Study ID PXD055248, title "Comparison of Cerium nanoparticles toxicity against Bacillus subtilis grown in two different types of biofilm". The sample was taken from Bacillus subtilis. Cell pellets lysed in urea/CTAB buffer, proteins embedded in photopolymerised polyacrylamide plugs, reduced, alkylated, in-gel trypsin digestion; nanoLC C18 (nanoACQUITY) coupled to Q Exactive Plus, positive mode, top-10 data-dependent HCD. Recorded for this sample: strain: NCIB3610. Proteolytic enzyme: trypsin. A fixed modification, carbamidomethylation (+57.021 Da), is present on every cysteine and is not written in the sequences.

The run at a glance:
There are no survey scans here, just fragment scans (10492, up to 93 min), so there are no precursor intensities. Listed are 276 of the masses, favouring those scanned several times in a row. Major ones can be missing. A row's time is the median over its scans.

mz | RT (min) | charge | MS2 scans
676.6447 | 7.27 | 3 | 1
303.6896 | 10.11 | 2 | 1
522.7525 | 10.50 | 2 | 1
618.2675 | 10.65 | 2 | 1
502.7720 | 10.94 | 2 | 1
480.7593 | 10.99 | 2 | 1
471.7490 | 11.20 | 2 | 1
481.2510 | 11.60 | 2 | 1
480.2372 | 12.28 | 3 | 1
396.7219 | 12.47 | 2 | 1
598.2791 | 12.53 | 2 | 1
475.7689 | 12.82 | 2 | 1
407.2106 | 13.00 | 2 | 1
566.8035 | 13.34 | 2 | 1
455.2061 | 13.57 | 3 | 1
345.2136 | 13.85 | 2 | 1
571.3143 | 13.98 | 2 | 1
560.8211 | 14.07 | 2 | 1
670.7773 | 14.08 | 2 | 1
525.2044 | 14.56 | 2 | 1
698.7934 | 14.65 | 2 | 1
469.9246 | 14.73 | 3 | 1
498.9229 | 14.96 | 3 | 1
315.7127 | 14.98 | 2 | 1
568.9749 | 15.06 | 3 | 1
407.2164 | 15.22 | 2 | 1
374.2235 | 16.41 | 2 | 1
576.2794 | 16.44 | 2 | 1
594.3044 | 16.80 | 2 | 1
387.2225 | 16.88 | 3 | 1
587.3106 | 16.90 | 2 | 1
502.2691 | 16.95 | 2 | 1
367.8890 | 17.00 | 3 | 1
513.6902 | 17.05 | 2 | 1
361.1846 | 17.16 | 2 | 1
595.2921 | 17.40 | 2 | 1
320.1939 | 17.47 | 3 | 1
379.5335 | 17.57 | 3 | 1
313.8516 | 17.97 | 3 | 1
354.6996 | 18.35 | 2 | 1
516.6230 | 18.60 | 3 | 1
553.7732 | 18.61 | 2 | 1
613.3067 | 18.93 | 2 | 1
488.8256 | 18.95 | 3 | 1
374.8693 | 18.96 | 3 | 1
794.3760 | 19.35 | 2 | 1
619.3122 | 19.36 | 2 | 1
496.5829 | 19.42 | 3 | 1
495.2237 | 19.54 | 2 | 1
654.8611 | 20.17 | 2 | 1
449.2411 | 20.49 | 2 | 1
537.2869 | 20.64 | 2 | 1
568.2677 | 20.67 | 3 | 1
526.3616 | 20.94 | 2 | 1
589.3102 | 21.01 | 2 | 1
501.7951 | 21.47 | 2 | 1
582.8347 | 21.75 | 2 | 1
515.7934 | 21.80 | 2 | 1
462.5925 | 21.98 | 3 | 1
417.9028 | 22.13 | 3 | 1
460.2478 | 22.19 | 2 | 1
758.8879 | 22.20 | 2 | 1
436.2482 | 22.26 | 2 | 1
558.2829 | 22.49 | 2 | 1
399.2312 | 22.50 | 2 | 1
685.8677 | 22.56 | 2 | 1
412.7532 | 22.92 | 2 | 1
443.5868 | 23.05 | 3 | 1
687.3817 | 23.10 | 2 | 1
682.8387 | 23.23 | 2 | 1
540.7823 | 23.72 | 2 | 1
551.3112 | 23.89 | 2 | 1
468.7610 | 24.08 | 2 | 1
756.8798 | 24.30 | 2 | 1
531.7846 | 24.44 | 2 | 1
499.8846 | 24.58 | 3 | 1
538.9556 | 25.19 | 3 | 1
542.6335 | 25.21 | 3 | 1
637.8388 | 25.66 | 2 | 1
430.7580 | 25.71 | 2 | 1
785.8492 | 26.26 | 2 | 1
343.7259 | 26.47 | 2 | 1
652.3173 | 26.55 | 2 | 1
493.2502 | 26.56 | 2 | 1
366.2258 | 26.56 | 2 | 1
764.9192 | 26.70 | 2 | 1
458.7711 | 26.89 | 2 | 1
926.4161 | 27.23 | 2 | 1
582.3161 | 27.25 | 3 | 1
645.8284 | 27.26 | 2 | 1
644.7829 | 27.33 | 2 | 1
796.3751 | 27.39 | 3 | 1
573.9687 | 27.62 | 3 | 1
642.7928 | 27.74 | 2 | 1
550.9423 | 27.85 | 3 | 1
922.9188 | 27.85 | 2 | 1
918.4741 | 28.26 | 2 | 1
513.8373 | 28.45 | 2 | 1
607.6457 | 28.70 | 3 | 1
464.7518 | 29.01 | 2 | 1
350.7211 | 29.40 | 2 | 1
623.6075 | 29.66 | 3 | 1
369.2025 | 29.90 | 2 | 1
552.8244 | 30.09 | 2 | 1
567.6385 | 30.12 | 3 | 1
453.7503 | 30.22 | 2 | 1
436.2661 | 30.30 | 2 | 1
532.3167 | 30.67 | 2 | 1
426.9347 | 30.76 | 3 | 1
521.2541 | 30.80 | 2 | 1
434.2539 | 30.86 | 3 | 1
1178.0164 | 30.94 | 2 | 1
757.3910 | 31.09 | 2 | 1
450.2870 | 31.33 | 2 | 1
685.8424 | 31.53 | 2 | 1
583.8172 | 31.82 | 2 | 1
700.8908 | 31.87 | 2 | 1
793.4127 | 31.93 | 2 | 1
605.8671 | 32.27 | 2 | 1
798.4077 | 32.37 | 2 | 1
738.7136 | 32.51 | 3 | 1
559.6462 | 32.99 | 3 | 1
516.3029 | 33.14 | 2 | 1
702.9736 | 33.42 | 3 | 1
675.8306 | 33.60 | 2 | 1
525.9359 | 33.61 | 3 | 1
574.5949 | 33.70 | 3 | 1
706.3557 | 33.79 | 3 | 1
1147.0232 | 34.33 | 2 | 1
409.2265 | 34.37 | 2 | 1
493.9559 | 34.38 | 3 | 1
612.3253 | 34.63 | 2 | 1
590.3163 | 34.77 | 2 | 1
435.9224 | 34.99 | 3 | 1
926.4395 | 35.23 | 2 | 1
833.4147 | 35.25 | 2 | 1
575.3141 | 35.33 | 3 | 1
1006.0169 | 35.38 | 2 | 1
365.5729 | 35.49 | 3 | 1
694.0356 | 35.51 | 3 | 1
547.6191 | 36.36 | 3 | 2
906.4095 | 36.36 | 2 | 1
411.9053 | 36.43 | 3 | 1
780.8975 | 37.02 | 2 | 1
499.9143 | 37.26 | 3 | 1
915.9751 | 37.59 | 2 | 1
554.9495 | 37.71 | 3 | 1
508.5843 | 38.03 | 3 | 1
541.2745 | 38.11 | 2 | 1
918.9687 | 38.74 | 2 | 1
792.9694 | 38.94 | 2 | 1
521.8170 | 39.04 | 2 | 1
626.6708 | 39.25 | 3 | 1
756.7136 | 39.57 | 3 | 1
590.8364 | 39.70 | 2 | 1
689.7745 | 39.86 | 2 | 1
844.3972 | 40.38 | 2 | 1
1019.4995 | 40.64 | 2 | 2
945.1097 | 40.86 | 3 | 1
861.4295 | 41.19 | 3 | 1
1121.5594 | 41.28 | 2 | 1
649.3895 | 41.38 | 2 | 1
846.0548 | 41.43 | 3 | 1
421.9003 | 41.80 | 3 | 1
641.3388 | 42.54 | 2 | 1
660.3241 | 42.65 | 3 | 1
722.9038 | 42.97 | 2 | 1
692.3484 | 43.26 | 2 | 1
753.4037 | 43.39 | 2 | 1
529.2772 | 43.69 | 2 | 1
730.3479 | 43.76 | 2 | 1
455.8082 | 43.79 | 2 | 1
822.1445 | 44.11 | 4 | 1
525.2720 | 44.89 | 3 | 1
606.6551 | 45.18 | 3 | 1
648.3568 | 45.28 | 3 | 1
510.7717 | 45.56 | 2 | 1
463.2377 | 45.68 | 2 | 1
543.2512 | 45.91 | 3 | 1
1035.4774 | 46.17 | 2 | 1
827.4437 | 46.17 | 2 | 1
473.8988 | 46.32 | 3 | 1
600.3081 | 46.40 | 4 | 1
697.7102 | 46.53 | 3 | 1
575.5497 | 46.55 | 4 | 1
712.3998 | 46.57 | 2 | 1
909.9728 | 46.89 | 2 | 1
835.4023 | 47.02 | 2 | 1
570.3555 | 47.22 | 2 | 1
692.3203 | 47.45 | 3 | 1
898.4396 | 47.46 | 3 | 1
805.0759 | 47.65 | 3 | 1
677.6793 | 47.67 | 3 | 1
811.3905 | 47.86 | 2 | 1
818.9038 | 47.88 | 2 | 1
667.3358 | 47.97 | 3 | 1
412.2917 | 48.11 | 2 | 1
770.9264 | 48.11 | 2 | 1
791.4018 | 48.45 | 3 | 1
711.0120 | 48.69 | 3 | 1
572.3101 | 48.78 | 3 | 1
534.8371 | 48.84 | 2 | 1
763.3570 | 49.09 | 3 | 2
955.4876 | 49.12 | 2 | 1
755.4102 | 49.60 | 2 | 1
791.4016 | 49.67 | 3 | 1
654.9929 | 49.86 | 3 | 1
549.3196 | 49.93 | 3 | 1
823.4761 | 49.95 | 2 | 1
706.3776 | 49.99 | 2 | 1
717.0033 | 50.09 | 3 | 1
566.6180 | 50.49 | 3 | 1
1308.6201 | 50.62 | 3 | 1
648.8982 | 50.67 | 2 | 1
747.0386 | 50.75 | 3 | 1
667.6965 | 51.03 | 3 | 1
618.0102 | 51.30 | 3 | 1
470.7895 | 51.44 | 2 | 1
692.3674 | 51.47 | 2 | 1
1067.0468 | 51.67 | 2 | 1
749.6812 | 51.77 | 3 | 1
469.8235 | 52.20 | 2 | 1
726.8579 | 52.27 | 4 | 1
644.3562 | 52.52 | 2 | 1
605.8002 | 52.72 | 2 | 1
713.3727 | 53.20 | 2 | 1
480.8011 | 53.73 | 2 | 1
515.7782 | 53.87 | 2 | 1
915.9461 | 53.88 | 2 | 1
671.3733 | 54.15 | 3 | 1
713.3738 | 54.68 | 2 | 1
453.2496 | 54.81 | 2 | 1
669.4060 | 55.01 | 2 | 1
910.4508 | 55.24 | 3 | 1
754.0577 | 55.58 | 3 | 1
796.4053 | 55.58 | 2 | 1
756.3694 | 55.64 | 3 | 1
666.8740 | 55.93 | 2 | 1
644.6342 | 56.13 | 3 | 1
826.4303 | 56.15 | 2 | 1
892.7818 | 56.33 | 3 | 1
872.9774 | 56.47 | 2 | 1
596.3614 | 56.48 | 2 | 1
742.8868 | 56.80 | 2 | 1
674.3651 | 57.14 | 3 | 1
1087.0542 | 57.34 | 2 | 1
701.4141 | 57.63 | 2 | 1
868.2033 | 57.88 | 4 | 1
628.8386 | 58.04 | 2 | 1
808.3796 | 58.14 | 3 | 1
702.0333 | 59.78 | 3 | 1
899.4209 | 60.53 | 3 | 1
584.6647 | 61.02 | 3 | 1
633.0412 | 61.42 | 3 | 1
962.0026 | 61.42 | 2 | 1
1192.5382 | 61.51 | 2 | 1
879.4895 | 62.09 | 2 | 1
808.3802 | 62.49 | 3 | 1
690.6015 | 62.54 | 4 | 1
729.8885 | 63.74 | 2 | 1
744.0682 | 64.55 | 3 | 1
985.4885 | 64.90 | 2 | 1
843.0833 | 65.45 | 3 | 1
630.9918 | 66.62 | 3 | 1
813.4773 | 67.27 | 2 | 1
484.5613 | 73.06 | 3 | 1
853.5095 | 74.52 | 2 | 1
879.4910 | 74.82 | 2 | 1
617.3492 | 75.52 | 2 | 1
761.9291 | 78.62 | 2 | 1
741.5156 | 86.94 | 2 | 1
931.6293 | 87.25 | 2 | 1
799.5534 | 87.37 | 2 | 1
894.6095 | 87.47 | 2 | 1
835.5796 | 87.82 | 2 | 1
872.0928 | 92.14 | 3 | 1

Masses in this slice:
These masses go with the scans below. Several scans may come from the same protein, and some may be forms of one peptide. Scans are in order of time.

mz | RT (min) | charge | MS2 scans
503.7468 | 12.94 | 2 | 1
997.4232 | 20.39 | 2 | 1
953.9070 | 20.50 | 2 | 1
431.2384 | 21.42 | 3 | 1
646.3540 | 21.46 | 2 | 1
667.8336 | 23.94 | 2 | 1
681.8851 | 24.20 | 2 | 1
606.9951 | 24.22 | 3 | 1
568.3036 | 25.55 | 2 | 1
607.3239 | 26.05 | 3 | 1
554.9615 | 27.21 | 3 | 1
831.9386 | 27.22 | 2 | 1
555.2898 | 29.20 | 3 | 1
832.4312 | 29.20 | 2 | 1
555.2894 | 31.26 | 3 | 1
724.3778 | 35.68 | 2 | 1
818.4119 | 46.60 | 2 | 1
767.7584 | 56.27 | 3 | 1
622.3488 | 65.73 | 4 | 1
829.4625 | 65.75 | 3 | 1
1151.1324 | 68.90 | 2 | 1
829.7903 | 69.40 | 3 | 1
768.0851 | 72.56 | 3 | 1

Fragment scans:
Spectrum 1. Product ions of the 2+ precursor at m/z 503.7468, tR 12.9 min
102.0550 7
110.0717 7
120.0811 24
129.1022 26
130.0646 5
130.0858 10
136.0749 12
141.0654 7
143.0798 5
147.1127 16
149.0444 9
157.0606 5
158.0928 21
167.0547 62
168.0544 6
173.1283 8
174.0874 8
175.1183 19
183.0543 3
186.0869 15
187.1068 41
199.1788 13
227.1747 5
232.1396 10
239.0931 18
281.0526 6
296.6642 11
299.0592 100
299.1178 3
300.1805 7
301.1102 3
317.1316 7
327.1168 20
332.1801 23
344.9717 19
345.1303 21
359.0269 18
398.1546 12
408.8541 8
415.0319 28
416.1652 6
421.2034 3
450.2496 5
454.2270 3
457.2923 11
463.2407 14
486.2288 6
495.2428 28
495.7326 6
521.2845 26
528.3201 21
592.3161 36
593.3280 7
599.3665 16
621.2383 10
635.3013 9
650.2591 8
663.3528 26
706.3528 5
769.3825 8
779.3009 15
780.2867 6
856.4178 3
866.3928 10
Proposed peptides: unidentified

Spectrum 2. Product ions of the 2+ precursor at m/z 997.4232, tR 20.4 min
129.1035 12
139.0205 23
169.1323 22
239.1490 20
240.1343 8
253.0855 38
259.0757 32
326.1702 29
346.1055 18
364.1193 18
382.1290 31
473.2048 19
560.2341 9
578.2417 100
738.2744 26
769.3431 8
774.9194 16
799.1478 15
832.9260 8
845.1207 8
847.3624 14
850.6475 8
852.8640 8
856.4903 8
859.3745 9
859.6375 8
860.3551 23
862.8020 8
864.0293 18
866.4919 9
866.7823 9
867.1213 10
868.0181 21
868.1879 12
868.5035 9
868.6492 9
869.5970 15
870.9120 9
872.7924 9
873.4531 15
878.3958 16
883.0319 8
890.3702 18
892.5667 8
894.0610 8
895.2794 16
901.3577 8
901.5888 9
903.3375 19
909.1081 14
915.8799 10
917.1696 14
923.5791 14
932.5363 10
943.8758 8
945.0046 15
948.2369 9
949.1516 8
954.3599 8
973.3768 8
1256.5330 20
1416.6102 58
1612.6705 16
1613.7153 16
Proposed peptides:
  KQPSDLEEEEACPVEM(+15.99)S (likely)
Fragment annotation: b2-H2O at 239.1490; b2-NH3 at 240.1343; y2 at 253.0855; internal-PVE at 326.1702; y3-H2O at 364.1193; y3 at 382.1290; internal-PVEM(+15.99) at 473.2048; y5-H2O at 560.2341; y5 at 578.2417; y6 at 738.2744; b12 at 1416.6102

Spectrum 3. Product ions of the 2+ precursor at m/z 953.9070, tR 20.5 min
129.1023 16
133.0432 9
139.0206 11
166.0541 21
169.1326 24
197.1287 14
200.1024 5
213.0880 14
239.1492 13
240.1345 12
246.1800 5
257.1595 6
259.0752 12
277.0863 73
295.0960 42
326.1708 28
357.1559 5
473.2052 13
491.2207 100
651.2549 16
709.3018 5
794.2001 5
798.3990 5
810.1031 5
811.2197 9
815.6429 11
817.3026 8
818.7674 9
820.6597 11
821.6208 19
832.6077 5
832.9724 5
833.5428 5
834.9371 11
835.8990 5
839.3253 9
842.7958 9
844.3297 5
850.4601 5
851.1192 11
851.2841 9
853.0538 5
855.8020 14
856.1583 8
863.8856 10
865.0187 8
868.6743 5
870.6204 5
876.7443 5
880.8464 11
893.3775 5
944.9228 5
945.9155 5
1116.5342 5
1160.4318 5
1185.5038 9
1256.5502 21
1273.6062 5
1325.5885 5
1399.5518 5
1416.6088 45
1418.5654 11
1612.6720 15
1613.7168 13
Proposed peptides:
  KQPSDLEEEEACPVEM(+15.99) (probable)
Fragment annotation: Imm-C(cam) at 133.0432; y1 at 166.0541; internal-PV-CO at 169.1326; internal-PV at 197.1287; b2-H2O at 239.1492; b2-NH3 at 240.1345; b2 at 257.1595; y2-H2O at 277.0863; y2 at 295.0960; internal-PVE at 326.1708; y4-H2O at 473.2052; y4 at 491.2207; y5 at 651.2549; b7 at 798.3990; b10 at 1185.5038; b11 at 1256.5502; b12-NH3 at 1399.5518; b12 at 1416.6088

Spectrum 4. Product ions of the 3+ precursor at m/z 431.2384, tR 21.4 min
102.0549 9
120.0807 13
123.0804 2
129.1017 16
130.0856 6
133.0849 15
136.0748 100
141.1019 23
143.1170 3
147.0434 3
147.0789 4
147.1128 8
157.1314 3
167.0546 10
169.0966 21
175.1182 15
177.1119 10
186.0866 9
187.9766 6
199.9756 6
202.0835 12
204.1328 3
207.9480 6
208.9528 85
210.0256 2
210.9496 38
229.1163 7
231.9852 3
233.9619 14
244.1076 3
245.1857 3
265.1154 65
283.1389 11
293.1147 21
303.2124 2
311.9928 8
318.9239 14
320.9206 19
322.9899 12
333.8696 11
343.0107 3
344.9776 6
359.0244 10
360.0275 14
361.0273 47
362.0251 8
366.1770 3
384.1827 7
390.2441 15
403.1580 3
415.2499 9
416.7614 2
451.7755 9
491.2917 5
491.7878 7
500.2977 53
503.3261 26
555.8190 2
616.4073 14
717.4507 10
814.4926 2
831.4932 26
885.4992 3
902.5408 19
Proposed peptides:
  YEPANTLLSKR (confident)
Fragment annotation: Imm-E at 102.0549; Imm-Y at 136.0748; internal-PA-CO at 141.1019; internal-PA at 169.0966; y1 at 175.1182; internal-AN at 186.0866; a2 at 265.1154; internal-PAN at 283.1389; b2 at 293.1147; y2 at 303.2124; y9^3 at 333.8696; internal-PANT at 384.1827; y3 at 390.2441; internal-TLLS at 415.2499; y8^2 at 451.7755; y9-H2O^2 at 491.2917; y9-NH3^2 at 491.7878; y9^2 at 500.2977; y4 at 503.3261; y10-H2O^2 at 555.8190; y5 at 616.4073; y6 at 717.4507; y7-NH3 at 814.4926; y7 at 831.4932; y8-NH3 at 885.4992; y8 at 902.5408

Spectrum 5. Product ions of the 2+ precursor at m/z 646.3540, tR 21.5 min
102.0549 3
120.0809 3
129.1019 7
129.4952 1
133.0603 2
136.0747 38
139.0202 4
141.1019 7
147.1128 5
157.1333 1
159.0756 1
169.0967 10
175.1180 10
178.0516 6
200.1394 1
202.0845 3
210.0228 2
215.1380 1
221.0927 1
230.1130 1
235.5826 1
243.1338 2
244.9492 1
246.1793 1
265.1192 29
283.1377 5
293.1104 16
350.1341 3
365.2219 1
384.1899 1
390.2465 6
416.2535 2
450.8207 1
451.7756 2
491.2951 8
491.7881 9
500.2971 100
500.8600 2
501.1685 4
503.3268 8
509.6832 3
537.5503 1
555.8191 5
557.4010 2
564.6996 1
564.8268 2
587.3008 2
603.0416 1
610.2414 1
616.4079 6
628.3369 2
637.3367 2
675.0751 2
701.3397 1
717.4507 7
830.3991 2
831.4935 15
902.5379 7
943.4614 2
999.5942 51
Same neutral mass as scan 4, at another charge and at about the same time. The peaks in common include scan 4's y3, y4, y5, y6, y7, y8, y8^2 and y9^2.
Proposed peptides:
  YEPANTLLSKR (confident)
Fragment annotation: Imm-E at 102.0549; Imm-Y at 136.0747; internal-PA-CO at 141.1019; internal-PA at 169.0967; y1 at 175.1180; internal-TL at 215.1380; a2 at 265.1192; internal-PAN at 283.1377; b2 at 293.1104; y3 at 390.2465; y7^2 at 416.2535; y8^2 at 451.7756; y9-H2O^2 at 491.2951; y9-NH3^2 at 491.7881; y9^2 at 500.2971; y4 at 503.3268; y10-H2O^2 at 555.8191; y10^2 at 564.8268; y5 at 616.4079; precursor-H2O^2 at 637.3367; y6 at 717.4507; y7 at 831.4935; y8 at 902.5379; y9 at 999.5942

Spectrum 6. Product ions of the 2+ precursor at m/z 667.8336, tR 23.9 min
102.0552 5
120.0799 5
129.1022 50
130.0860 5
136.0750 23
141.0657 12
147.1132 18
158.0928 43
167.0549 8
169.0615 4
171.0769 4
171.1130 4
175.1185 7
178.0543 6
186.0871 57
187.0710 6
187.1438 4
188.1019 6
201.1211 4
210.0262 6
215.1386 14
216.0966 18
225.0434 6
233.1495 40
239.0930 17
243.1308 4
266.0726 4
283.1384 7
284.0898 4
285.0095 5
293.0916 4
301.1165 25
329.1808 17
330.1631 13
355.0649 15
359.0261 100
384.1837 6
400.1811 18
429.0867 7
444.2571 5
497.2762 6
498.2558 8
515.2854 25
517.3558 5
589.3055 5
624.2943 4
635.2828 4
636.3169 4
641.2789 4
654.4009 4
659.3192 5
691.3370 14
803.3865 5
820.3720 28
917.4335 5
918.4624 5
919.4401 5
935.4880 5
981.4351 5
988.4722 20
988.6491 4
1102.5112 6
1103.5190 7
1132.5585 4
Proposed peptides:
  NADVKYEPANTL (confident)
Fragment annotation: Imm-E at 102.0552; Imm-Y at 136.0750; a2 at 158.0928; b2-NH3 at 169.0615; b2 at 186.0871; internal-AD at 187.0710; internal-NT-CO at 188.1019; y2-H2O at 215.1386; internal-NT at 216.0966; y2 at 233.1495; internal-PAN at 283.1384; b3-NH3 at 284.0898; b3 at 301.1165; y3-H2O at 329.1808; y3-NH3 at 330.1631; b4 at 400.1811; y5-H2O at 497.2762; y5-NH3 at 498.2558; y5 at 515.2854; precursor-NH3^2 at 659.3192; b6 at 691.3370; b7 at 820.3720; b8 at 917.4335; y8-NH3 at 918.4624; y8 at 935.4880; b9 at 988.4722; b10 at 1102.5112; b10 isotope at 1103.5190; y10-NH3 at 1132.5585

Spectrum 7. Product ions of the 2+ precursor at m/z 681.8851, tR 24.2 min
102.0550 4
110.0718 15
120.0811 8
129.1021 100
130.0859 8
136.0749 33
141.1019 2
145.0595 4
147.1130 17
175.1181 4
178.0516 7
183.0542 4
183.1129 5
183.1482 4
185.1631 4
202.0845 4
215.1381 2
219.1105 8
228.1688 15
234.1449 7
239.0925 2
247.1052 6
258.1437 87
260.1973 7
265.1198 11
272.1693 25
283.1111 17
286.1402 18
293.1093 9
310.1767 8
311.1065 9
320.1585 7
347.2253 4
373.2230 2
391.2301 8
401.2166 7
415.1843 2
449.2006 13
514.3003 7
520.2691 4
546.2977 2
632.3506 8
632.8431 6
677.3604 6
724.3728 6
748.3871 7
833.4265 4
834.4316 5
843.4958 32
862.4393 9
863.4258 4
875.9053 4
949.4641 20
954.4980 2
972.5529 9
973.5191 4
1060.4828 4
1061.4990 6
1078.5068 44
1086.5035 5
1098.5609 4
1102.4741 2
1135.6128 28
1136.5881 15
Proposed peptides:
  VKYEPANTLLSK (confident)
Fragment annotation: Imm-E at 102.0550; y1-H2O at 129.1021; y1-NH3 at 130.0859; Imm-Y at 136.0749; y1 at 147.1130; b2 at 228.1688; y2 at 234.1449; y3 at 347.2253; b3-H2O at 373.2230; b3 at 391.2301; b4 at 520.2691; y11^2 at 632.3506; y8 at 843.4958; y9 at 972.5529; y10 at 1135.6128

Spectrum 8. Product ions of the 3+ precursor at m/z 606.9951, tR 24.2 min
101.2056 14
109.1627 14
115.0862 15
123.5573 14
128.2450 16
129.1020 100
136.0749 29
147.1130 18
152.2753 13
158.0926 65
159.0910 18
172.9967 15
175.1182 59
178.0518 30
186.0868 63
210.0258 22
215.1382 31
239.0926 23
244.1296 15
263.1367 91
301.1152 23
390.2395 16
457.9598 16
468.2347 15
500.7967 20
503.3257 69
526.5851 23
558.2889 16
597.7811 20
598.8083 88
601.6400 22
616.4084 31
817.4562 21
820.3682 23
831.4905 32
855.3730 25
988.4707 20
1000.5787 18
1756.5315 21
Relative to scan 6, this peptide measures about 484.31 Da heavier. The peaks in common include scan 6's b2, b3, b7 and b9.
Proposed peptides:
  NADVKYEPANTLLSKR (confident)
Fragment annotation: Imm-Y at 136.0749; a2 at 158.0926; y1 at 175.1182; b2 at 186.0868; b3 at 301.1152; y3 at 390.2395; y4 at 503.3257; y5 at 616.4084; y14^2 at 817.4562; b7 at 820.3682; y7 at 831.4905; b9 at 988.4707

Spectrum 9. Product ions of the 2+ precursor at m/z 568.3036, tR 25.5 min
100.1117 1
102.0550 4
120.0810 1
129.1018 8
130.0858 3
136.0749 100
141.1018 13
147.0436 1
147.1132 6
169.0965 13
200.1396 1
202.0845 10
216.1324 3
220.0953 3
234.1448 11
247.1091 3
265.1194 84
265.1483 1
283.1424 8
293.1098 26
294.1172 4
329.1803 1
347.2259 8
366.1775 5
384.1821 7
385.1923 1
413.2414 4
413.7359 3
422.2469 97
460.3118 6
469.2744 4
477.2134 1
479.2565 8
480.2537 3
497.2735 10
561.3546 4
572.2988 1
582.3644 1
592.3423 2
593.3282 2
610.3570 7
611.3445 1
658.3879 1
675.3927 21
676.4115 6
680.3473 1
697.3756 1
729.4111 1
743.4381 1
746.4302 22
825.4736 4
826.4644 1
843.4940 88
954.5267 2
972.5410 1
Compared with scan 4, the neutral mass is about 156.10 Da lighter. Recurring here: that scan's b2. Shifted by that mass: scan 4's y2 to 147.1132 (y1 here), y3 to 234.1448 (y2 here), y4 to 347.2259 (y3 here), y5 to 460.3118 (y4 here), y6 to 561.3546 (y5 here).
Proposed peptides:
  YEPANTLLSK (confident)
Fragment annotation: Imm-E at 102.0550; y1-H2O at 129.1018; y1-NH3 at 130.0858; Imm-Y at 136.0749; internal-PA-CO at 141.1018; y1 at 147.1132; internal-PA at 169.0965; y2-H2O at 216.1324; y2 at 234.1448; a2 at 265.1194; b2 at 293.1098; internal-NTL at 329.1803; y3 at 347.2259; internal-PANT at 384.1821; y8-H2O^2 at 413.2414; y8-NH3^2 at 413.7359; y8^2 at 422.2469; y4 at 460.3118; y5 at 561.3546; y6-NH3 at 658.3879; y6 at 675.3927; y7-NH3 at 729.4111; y7 at 746.4302; y8-H2O at 825.4736; y8-NH3 at 826.4644; y8 at 843.4940; y9-H2O at 954.5267; y9 at 972.5410

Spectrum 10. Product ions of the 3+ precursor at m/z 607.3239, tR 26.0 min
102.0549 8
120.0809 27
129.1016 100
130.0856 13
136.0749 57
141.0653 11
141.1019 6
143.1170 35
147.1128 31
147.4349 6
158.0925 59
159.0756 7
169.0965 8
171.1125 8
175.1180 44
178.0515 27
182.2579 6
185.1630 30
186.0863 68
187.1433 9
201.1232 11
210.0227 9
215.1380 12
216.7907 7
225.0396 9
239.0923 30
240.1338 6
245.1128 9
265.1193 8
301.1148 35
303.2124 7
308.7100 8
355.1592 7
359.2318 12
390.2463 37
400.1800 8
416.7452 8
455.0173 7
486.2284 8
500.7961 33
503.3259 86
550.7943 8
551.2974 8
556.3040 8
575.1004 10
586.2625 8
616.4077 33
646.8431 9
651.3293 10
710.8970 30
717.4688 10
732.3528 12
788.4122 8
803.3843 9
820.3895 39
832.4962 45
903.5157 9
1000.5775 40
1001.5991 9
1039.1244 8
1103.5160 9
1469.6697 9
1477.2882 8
Relative to scan 8, the neutral mass is about 0.99 Da heavier. The peaks in common include scan 8's b2, b3, y1, y3, y4 and y5. Moved by the same mass: scan 8's y7 to 832.4962.
Proposed peptides:
  NADVKYEPAN(+0.98)TLLSKR (confident)
Fragment annotation: Imm-E at 102.0549; Imm-Y at 136.0749; internal-PA-CO at 141.1019; a2 at 158.0925; internal-PA at 169.0965; y1 at 175.1180; b2 at 186.0863; internal-TL-CO at 187.1433; internal-LS at 201.1232; internal-TL at 215.1380; b3 at 301.1148; y2 at 303.2124; y5^2 at 308.7100; y6^2 at 359.2318; y3 at 390.2463; b4 at 400.1800; y7^2 at 416.7452; b9-NH3^2 at 486.2284; y9^2 at 500.7961; y4 at 503.3259; y10-H2O^2 at 556.3040; y5 at 616.4077; y11^2 at 646.8431; y12^2 at 710.8970; y6 at 717.4688; b7 at 820.3895; y7 at 832.4962; y8 at 903.5157; y9 at 1000.5775; b10 at 1103.5160

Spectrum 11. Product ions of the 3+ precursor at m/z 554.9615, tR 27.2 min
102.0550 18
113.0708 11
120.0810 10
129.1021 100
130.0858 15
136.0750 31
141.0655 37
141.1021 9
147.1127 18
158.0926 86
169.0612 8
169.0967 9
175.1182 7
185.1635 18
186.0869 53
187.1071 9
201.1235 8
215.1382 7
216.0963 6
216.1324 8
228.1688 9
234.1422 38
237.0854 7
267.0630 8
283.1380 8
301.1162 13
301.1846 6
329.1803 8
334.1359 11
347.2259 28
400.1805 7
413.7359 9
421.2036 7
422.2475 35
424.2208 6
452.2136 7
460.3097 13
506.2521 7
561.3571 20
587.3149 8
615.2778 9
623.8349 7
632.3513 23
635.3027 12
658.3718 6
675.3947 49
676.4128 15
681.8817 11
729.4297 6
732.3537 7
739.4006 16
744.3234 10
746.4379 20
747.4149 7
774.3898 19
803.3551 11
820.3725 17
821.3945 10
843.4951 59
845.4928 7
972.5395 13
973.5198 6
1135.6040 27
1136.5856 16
Compared with scan 8, this peptide measures about 156.10 Da lighter. Recurring here: that scan's b2, b3 and b7. Shifted by that mass, divided by the ion's charge: that scan's y3 to 234.1422 (y2 here), y4 to 347.2259 (y3 here), y5 to 460.3097 (y4 here), y7 to 675.3947 (y6 here), y14^2 to 739.4006 (y13^2 here).
Proposed peptides:
  NADVKYEPANTLLSK (confident)
Fragment annotation: Imm-E at 102.0550; y1-H2O at 129.1021; y1-NH3 at 130.0858; Imm-Y at 136.0750; internal-PA-CO at 141.1021; y1 at 147.1127; a2 at 158.0926; b2-NH3 at 169.0612; internal-PA at 169.0967; b2 at 186.0869; internal-LS at 201.1235; internal-TL at 215.1382; internal-NT at 216.0963; y2-H2O at 216.1324; internal-VK at 228.1688; y2 at 234.1422; internal-PAN at 283.1380; b3 at 301.1162; internal-NTL at 329.1803; y3 at 347.2259; b4 at 400.1805; y8-NH3^2 at 413.7359; internal-KYE at 421.2036; y8^2 at 422.2475; y4 at 460.3097; y5 at 561.3571; y11-NH3^2 at 623.8349; y11^2 at 632.3513; y6-NH3 at 658.3718; y6 at 675.3947; y12^2 at 681.8817; y13^2 at 739.4006; y7 at 746.4379; b7-NH3 at 803.3551; b7 at 820.3725; y8 at 843.4951; y9 at 972.5395; y10 at 1135.6040

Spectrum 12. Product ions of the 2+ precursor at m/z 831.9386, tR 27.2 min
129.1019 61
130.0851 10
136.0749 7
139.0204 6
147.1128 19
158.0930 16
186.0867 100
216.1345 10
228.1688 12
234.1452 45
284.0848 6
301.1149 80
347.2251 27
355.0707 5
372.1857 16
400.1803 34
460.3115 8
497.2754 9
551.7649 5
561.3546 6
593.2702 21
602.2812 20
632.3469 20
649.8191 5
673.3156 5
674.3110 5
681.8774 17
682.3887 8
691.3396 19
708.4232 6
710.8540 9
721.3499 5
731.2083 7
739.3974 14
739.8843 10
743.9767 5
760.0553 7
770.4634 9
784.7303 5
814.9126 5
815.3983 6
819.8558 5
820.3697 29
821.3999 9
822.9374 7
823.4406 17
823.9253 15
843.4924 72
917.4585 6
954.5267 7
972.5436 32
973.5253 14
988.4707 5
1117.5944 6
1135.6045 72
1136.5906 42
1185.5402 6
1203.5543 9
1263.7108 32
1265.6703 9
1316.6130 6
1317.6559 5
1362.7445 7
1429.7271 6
The same neutral mass as scan 11, in a different charge state and at about the same time. The peaks in common include scan 11's y4, y5, y8, y9, y10, y11^2, y12^2 and y13^2.
Proposed peptides:
  NADVKYEPANTLLSK (confident)
Fragment annotation: y1-H2O at 129.1019; y1-NH3 at 130.0851; Imm-Y at 136.0749; y1 at 147.1128; a2 at 158.0930; b2 at 186.0867; y2-H2O at 216.1345; internal-VK at 228.1688; y2 at 234.1452; b3-NH3 at 284.0848; b3 at 301.1149; y3 at 347.2251; a4 at 372.1857; b4 at 400.1803; y4 at 460.3115; b10^2 at 551.7649; y5 at 561.3546; b11-H2O^2 at 593.2702; b11^2 at 602.2812; y11^2 at 632.3469; b12-H2O^2 at 649.8191; b6-NH3 at 674.3110; y12^2 at 681.8774; b6 at 691.3396; y13^2 at 739.3974; b7 at 820.3697; precursor-H2O^2 at 822.9374; precursor-NH3^2 at 823.4406; y8 at 843.4924; y9-H2O at 954.5267; y9 at 972.5436; b9 at 988.4707; y10-H2O at 1117.5944; y10 at 1135.6045; b11-H2O at 1185.5402; b11 at 1203.5543; y11 at 1263.7108; y12 at 1362.7445; b13 at 1429.7271

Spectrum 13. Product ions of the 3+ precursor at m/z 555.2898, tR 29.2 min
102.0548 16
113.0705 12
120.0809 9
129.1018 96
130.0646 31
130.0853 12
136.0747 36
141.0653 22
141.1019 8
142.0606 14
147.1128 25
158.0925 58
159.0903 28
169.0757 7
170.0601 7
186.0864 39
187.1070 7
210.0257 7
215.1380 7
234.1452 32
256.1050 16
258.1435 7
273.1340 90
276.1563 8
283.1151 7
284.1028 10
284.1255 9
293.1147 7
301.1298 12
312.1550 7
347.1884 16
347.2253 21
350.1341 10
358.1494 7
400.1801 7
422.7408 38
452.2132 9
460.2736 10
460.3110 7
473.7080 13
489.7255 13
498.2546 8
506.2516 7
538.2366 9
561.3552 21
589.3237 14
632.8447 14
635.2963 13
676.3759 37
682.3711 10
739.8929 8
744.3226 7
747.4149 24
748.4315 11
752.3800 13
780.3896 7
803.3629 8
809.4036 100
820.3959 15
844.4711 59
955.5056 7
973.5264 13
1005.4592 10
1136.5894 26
Relative to scan 11, the neutral mass is about 0.98 Da heavier. Shared peaks include scan 11's b2, b4, y1, y2, y3, y4 and y5. Moved by the same mass, divided by the ion's charge: that scan's y6 to 676.3759, y7 to 747.4149, y8 to 844.4711, y8^2 to 422.7408, y9 to 973.5264.
Proposed peptides:
  NADVKYEPAN(+0.98)TLLSK (confident)
Fragment annotation: Imm-E at 102.0548; y1-H2O at 129.1018; y1-NH3 at 130.0853; Imm-Y at 136.0747; y1 at 147.1128; a2 at 158.0925; b2 at 186.0864; internal-TL at 215.1380; y2 at 234.1452; internal-PAN(+0.98) at 284.1255; internal-YE at 293.1147; y3 at 347.2253; b4 at 400.1801; y8^2 at 422.7408; y4 at 460.3110; internal-PAN(+0.98)TL at 498.2546; y5 at 561.3552; y11^2 at 632.8447; y6 at 676.3759; y12^2 at 682.3711; y13^2 at 739.8929; y7 at 747.4149; b7-NH3 at 803.3629; b7 at 820.3959; y8 at 844.4711; y9-H2O at 955.5056; y9 at 973.5264; y10 at 1136.5894

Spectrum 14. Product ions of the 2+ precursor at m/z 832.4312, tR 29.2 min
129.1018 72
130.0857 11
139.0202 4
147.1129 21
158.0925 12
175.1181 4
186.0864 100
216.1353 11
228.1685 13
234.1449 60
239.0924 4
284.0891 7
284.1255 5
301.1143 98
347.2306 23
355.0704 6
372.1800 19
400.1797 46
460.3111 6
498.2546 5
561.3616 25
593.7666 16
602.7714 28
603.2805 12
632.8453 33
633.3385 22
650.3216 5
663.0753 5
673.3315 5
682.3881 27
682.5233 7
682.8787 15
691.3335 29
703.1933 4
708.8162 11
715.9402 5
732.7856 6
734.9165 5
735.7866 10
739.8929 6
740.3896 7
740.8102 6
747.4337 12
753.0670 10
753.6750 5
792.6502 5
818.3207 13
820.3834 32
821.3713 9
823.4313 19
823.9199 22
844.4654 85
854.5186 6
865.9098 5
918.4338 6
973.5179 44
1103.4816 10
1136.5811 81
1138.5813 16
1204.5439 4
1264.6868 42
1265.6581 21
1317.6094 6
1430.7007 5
Same neutral mass as scan 13, in a different charge state and at about the same time. The peaks in common include that scan's y3, y4, y5, y8, y9, y10, y11^2 and y13^2.
Proposed peptides:
  NADVKYEPAN(+0.98)TLLSK (probable)
Fragment annotation: y1-H2O at 129.1018; y1-NH3 at 130.0857; y1 at 147.1129; a2 at 158.0925; b2 at 186.0864; y2-H2O at 216.1353; internal-VK at 228.1685; y2 at 234.1449; b3-NH3 at 284.0891; internal-PAN(+0.98) at 284.1255; b3 at 301.1143; y3 at 347.2306; b4 at 400.1797; y4 at 460.3111; internal-PAN(+0.98)TL at 498.2546; y5 at 561.3616; b11-H2O^2 at 593.7666; b11^2 at 602.7714; y11^2 at 632.8453; b12-H2O^2 at 650.3216; b6-H2O at 673.3315; y12^2 at 682.3881; b6 at 691.3335; y13^2 at 739.8929; y13^2 isotope at 740.3896; y7 at 747.4337; b7 at 820.3834; precursor-H2O^2 at 823.4313; precursor-NH3^2 at 823.9199; y8 at 844.4654; y9 at 973.5179; b10 at 1103.4816; y10 at 1136.5811; b11 at 1204.5439; y11 at 1264.6868; b12 at 1317.6094; b13 at 1430.7007

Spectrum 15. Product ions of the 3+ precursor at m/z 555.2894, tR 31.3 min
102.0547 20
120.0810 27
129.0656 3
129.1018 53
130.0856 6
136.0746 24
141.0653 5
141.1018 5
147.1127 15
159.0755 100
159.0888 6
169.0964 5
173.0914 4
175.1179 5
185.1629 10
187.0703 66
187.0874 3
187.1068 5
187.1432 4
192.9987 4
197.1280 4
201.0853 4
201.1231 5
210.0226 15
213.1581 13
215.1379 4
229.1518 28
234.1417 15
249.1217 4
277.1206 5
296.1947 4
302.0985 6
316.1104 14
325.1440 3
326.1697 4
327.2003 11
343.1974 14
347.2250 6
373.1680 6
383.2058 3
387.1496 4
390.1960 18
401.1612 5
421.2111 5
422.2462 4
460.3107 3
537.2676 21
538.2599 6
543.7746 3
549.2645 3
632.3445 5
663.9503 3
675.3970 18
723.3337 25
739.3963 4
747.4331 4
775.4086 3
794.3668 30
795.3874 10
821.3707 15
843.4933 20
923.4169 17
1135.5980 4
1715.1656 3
Same precursor as scan 13, but 2 min later. A modification may sit on another residue here, which would move the fragments between the two sites. Shared peaks include that scan's y1, y2, y3 and y4.
Proposed peptides:
  N(+0.98)ADVKYEPANTLLSK (probable)
Fragment annotation: Imm-E at 102.0547; y1-H2O at 129.1018; y1-NH3 at 130.0856; Imm-Y at 136.0746; internal-PA-CO at 141.1018; y1 at 147.1127; a2 at 159.0755; internal-PA at 169.0964; b2 at 187.0703; internal-TL-CO at 187.1432; internal-TL-H2O at 197.1280; internal-LS at 201.1231; internal-TL at 215.1379; y2 at 234.1417; b3 at 302.0985; internal-DVK at 343.1974; y3 at 347.2250; a4 at 373.1680; b4 at 401.1612; y8^2 at 422.2462; y4 at 460.3107; y11^2 at 632.3445; y6 at 675.3970; y13^2 at 739.3963; b7 at 821.3707; y8 at 843.4933; y10 at 1135.5980

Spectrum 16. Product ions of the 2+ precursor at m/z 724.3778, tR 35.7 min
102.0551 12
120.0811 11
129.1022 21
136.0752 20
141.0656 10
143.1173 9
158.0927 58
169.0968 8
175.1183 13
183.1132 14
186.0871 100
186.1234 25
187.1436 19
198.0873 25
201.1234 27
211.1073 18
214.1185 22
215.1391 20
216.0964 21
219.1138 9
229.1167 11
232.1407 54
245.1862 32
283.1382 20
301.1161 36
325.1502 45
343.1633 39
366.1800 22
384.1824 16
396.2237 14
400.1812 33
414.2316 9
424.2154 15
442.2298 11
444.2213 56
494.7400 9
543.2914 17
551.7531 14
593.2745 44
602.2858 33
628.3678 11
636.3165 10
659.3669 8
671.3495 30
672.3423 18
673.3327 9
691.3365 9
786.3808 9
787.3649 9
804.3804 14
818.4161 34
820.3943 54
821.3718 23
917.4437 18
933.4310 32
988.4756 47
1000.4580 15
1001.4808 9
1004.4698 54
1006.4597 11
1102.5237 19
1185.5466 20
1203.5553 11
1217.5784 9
Compared with scan 6, this peptide measures about 113.09 Da heavier. Recurring here: scan 6's b2, b3, b4, b6, b8, b9 and b10. Moved by the same mass: that scan's y5 to 628.3678 (y6 here).
Proposed peptides:
  NADVKYEPANTLL (confident)
Fragment annotation: Imm-E at 102.0551; Imm-Y at 136.0752; a2 at 158.0927; b2 at 186.0871; y2 at 245.1862; internal-PAN at 283.1382; b3 at 301.1161; b4 at 400.1812; internal-ADVK at 414.2316; b9^2 at 494.7400; b10^2 at 551.7531; b11-H2O^2 at 593.2745; b11^2 at 602.2858; y6 at 628.3678; b6-H2O at 673.3327; b6 at 691.3365; b7 at 820.3943; b8 at 917.4437; b9 at 988.4756; b10 at 1102.5237; b11-H2O at 1185.5466; b11 at 1203.5553

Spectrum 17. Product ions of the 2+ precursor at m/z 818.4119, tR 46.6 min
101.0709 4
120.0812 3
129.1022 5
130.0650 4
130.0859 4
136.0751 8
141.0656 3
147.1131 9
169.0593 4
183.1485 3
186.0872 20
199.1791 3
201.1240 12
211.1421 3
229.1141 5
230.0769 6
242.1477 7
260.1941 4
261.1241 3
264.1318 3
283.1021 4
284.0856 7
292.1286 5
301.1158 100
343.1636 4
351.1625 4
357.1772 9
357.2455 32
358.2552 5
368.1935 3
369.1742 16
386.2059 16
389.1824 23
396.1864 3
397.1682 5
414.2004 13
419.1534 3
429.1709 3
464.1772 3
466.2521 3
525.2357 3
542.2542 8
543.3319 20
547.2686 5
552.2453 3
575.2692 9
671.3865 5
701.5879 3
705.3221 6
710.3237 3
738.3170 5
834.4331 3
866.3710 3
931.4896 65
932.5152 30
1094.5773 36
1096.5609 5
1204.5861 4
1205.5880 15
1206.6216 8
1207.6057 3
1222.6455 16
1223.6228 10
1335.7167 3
Proposed peptides:
  ANDIQYPYQWPLK (confident)
Fragment annotation: Imm-Q at 101.0709; y1-H2O at 129.1022; y1-NH3 at 130.0859; Imm-Y at 136.0751; y1 at 147.1131; b2-NH3 at 169.0593; b2 at 186.0872; internal-ND at 230.0769; y2 at 260.1941; internal-YP at 261.1241; b3-H2O at 283.1021; b3-NH3 at 284.0856; internal-QY at 292.1286; b3 at 301.1158; internal-NDI at 343.1636; internal-DIQ at 357.1772; y3 at 357.2455; a4 at 386.2059; internal-QYP at 389.1824; b4-H2O at 396.1864; b4-NH3 at 397.1682; b4 at 414.2004; y7^2 at 466.2521; b5-NH3 at 525.2357; b5 at 542.2542; y4 at 543.3319; internal-QYPY at 552.2453; y5 at 671.3865; b6 at 705.3221; y7 at 931.4896; y8 at 1094.5773; y9-NH3 at 1205.5880; y9 at 1222.6455; y10 at 1335.7167

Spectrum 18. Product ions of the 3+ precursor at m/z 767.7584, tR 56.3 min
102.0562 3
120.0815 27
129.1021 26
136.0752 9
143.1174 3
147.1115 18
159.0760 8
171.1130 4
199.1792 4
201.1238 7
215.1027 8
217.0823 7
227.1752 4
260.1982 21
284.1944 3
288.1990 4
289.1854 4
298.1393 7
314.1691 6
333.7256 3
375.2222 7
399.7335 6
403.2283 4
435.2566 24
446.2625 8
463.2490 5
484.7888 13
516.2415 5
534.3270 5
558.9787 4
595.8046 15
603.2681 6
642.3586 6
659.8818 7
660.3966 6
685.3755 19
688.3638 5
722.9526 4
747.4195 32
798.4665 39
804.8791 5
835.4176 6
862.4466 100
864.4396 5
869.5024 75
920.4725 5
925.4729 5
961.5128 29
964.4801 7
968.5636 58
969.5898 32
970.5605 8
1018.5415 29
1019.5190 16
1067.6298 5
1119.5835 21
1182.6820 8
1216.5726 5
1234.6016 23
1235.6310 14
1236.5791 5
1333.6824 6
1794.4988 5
Proposed peptides:
  KLNDTLIAVVDTGVDSTLADLK (confident)
Fragment annotation: y1-H2O at 129.1021; internal-AV-CO at 143.1174; y1 at 147.1115; internal-TG at 159.0760; internal-AV at 171.1130; internal-LI-CO at 199.1792; internal-VD at 215.1027; internal-DT at 217.0823; internal-LI at 227.1752; y2 at 260.1982; internal-IAV at 284.1944; internal-VVD at 314.1691; y3 at 375.2222; b7^2 at 399.7335; b8^2 at 435.2566; y4 at 446.2625; b9^2 at 484.7888; b10^2 at 534.3270; b12^2 at 642.3586; y6 at 660.3966; b6 at 685.3755; y7 at 747.4195; b7 at 798.4665; y8 at 862.4466; b8 at 869.5024; y9 at 961.5128; b9 at 968.5636; y10 at 1018.5415; b10 at 1067.6298; y11 at 1119.5835; b11 at 1182.6820; y12 at 1234.6016; y13 at 1333.6824

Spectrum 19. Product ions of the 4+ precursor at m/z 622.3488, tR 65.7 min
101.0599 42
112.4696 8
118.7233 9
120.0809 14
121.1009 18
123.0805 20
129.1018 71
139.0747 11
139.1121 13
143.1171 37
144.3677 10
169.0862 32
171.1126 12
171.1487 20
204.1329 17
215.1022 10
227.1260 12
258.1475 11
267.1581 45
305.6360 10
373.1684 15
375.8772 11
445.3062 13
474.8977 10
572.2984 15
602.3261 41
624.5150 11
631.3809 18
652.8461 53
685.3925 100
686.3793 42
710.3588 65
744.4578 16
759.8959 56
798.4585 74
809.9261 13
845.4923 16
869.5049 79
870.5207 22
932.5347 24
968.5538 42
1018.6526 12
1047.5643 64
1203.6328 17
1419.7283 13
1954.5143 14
Relative to scan 18, the neutral mass is about 185.11 Da heavier. Recurring here: that scan's b7, b8 and b9. Moved by the same mass: that scan's y2 to 445.3062 (y4 here), y4 to 631.3809 (y6 here), y6 to 845.4923 (y8 here), y7 to 932.5347 (y9 here), y8 to 1047.5643 (y10 here).
Proposed peptides:
  KLNDTLIAVVDTGVDSTLADLKGK (confident)
Fragment annotation: y1-H2O at 129.1018; internal-AV-CO at 143.1171; internal-AV at 171.1126; y2 at 204.1329; internal-VD at 215.1022; b4-H2O^2 at 227.1260; internal-VDTG at 373.1684; y4 at 445.3062; b5 at 572.2984; y12^2 at 602.3261; y6 at 631.3809; y13^2 at 652.8461; b6 at 685.3925; y14^2 at 710.3588; y7 at 744.4578; y15^2 at 759.8959; b7 at 798.4585; y8 at 845.4923; b8 at 869.5049; y9 at 932.5347; b9 at 968.5538; y10 at 1047.5643; y12 at 1203.6328; y14 at 1419.7283

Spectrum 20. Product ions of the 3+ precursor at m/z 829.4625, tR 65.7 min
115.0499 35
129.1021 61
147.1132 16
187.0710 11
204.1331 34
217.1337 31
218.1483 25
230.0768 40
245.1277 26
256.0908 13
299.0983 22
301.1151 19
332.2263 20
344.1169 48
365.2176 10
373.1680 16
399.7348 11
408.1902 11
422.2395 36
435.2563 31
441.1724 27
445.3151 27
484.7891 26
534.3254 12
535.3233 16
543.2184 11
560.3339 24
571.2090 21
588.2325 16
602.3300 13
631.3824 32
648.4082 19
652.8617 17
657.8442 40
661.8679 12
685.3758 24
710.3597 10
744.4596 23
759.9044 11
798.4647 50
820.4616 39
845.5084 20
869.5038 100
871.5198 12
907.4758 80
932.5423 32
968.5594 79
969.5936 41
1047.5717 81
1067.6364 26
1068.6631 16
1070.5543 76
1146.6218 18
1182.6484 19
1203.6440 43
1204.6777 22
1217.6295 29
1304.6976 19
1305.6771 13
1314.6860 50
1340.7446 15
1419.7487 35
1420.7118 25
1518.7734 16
The same neutral mass as scan 19, in a different charge state and at about the same time. Shared peaks include scan 19's y9, y10, y12, y12^2, y13^2, y14, y14^2 and y15^2.
Proposed peptides:
  KLNDTLIAVVDTGVDSTLADLKGK (confident)
Fragment annotation: y1-H2O at 129.1021; y1 at 147.1132; internal-AD at 187.0710; y2 at 204.1331; internal-ND at 230.0768; y3 at 332.2263; internal-VDTG at 373.1680; b7^2 at 399.7348; b8^2 at 435.2563; y4 at 445.3151; b9^2 at 484.7891; b10^2 at 534.3254; y5 at 560.3339; y12^2 at 602.3300; y6 at 631.3824; y13^2 at 652.8617; b13-H2O^2 at 661.8679; b6 at 685.3758; y14^2 at 710.3597; y7 at 744.4596; y15^2 at 759.9044; b7 at 798.4647; y8 at 845.5084; b8 at 869.5038; y9 at 932.5423; b9 at 968.5594; y10 at 1047.5717; b10 at 1067.6364; y11 at 1146.6218; b11 at 1182.6484; y12 at 1203.6440; y13 at 1304.6976; b13 at 1340.7446; y14 at 1419.7487; y15 at 1518.7734

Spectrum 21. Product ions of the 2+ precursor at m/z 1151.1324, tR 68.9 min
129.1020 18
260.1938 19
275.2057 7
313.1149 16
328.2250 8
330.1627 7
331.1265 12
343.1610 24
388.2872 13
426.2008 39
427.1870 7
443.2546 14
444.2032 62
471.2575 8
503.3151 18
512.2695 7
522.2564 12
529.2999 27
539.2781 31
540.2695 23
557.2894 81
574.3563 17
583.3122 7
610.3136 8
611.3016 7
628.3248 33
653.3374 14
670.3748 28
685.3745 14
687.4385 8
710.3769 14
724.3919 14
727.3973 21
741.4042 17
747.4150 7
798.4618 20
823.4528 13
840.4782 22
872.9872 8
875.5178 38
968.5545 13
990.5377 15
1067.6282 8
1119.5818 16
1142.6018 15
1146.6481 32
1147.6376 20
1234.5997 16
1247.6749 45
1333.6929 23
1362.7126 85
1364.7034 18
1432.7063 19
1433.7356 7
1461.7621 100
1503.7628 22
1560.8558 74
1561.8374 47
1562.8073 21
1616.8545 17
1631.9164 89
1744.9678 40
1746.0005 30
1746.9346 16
Proposed peptides: not identified

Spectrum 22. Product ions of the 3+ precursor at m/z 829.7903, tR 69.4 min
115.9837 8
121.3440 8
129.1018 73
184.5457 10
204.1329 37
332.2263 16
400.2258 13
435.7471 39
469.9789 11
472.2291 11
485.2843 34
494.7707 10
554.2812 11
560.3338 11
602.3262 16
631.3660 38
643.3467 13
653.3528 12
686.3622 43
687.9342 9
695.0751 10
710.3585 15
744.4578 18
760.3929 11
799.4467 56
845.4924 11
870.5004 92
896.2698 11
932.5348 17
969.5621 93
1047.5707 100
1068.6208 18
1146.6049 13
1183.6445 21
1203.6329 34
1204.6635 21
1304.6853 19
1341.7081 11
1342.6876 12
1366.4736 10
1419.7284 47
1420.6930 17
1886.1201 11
Compared with scan 19, this peptide measures about 0.98 Da heavier. The peaks in common include that scan's y7, y8, y9, y10, y12, y12^2, y14 and y14^2. Shifted by that mass: scan 19's b6 to 686.3622, b7 to 799.4467, b8 to 870.5004.
Proposed peptides:
  KLN(+0.98)DTLIAVVDTGVDSTLADLKGK (probable)
Fragment annotation: y1-H2O at 129.1018; y2 at 204.1329; y3 at 332.2263; b7^2 at 400.2258; b8^2 at 435.7471; b4 at 472.2291; b9^2 at 485.2843; y5 at 560.3338; y12^2 at 602.3262; y6 at 631.3660; b6 at 686.3622; y14^2 at 710.3585; y7 at 744.4578; b7 at 799.4467; y8 at 845.4924; b8 at 870.5004; y9 at 932.5348; b9 at 969.5621; y10 at 1047.5707; b10 at 1068.6208; y11 at 1146.6049; b11 at 1183.6445; y12 at 1203.6329; y13 at 1304.6853; b13 at 1341.7081; y14 at 1419.7284

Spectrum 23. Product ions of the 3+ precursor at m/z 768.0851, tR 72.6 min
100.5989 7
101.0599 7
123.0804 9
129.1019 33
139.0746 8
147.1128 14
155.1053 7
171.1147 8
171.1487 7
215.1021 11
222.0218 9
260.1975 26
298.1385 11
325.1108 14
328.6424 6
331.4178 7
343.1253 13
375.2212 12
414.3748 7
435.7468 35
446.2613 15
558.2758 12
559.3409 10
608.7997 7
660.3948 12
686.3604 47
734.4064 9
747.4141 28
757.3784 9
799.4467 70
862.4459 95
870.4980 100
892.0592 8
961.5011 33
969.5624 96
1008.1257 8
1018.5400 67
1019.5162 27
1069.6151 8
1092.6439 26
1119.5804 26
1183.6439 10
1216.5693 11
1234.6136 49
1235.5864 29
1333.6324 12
Relative to scan 18, this peptide measures about 0.98 Da heavier. Recurring here: scan 18's y4, y6, y7, y8, y9, y10, y11 and y12. Moved by the same mass, divided by the ion's charge: that scan's b6 to 686.3604, b7 to 799.4467, b8 to 870.4980, b8^2 to 435.7468, b9 to 969.5624.
Proposed peptides:
  KLN(+0.98)DTLIAVVDTGVDSTLADLK (probable)
Fragment annotation: y1-H2O at 129.1019; y1 at 147.1128; internal-VD at 215.1021; y2 at 260.1975; y3 at 375.2212; b8^2 at 435.7468; y4 at 446.2613; y5 at 559.3409; y12-H2O^2 at 608.7997; y6 at 660.3948; b6 at 686.3604; y7 at 747.4141; b7 at 799.4467; y8 at 862.4459; b8 at 870.4980; y9 at 961.5011; b9 at 969.5624; y10 at 1018.5400; y11 at 1119.5804; b11 at 1183.6439; y12 at 1234.6136

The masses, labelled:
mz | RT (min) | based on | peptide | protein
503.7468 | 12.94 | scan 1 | unassigned | -
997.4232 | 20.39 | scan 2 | KQPSDLEEEEACPVEM(+15.99)S (uncertain) | wprA, if the peptide is right
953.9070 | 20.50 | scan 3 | KQPSDLEEEEACPVEM(+15.99) | wprA
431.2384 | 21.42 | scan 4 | YEPANTLLSKR | wprA
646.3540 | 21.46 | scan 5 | YEPANTLLSKR | wprA
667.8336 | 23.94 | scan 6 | NADVKYEPANTL | wprA
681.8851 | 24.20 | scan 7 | VKYEPANTLLSK | wprA
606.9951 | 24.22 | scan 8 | NADVKYEPANTLLSKR | wprA
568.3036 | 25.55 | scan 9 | YEPANTLLSK | wprA
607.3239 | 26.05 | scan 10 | NADVKYEPAN(+0.98)TLLSKR | wprA
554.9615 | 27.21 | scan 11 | NADVKYEPANTLLSK | wprA
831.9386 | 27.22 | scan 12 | NADVKYEPANTLLSK | wprA
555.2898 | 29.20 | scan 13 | NADVKYEPAN(+0.98)TLLSK | wprA
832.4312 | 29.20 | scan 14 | NADVKYEPAN(+0.98)TLLSK | wprA
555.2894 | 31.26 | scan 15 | N(+0.98)ADVKYEPANTLLSK | wprA
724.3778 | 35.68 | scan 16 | NADVKYEPANTLL | wprA
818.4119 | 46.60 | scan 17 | ANDIQYPYQWPLK | wprA
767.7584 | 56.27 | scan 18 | KLNDTLIAVVDTGVDSTLADLK | wprA
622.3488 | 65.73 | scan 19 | KLNDTLIAVVDTGVDSTLADLKGK | wprA
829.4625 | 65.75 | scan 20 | KLNDTLIAVVDTGVDSTLADLKGK | wprA
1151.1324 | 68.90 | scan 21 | unassigned | -
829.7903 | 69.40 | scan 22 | KLN(+0.98)DTLIAVVDTGVDSTLADLKGK | wprA
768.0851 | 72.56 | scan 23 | KLN(+0.98)DTLIAVVDTGVDSTLADLK | wprA

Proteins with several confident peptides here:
- Scans 3, 4, 5, 6, 7, 8, 9, 10, 11, 12, 13, 14, 15, 16, 17, 18, 19, 20, 22 and 23: 11 peptides of Cell wall-associated protease (wprA, P54423). These scans cover residues 162-177, 414-426 and 436-475 of its 894 residues. Scan 2 may belong here too.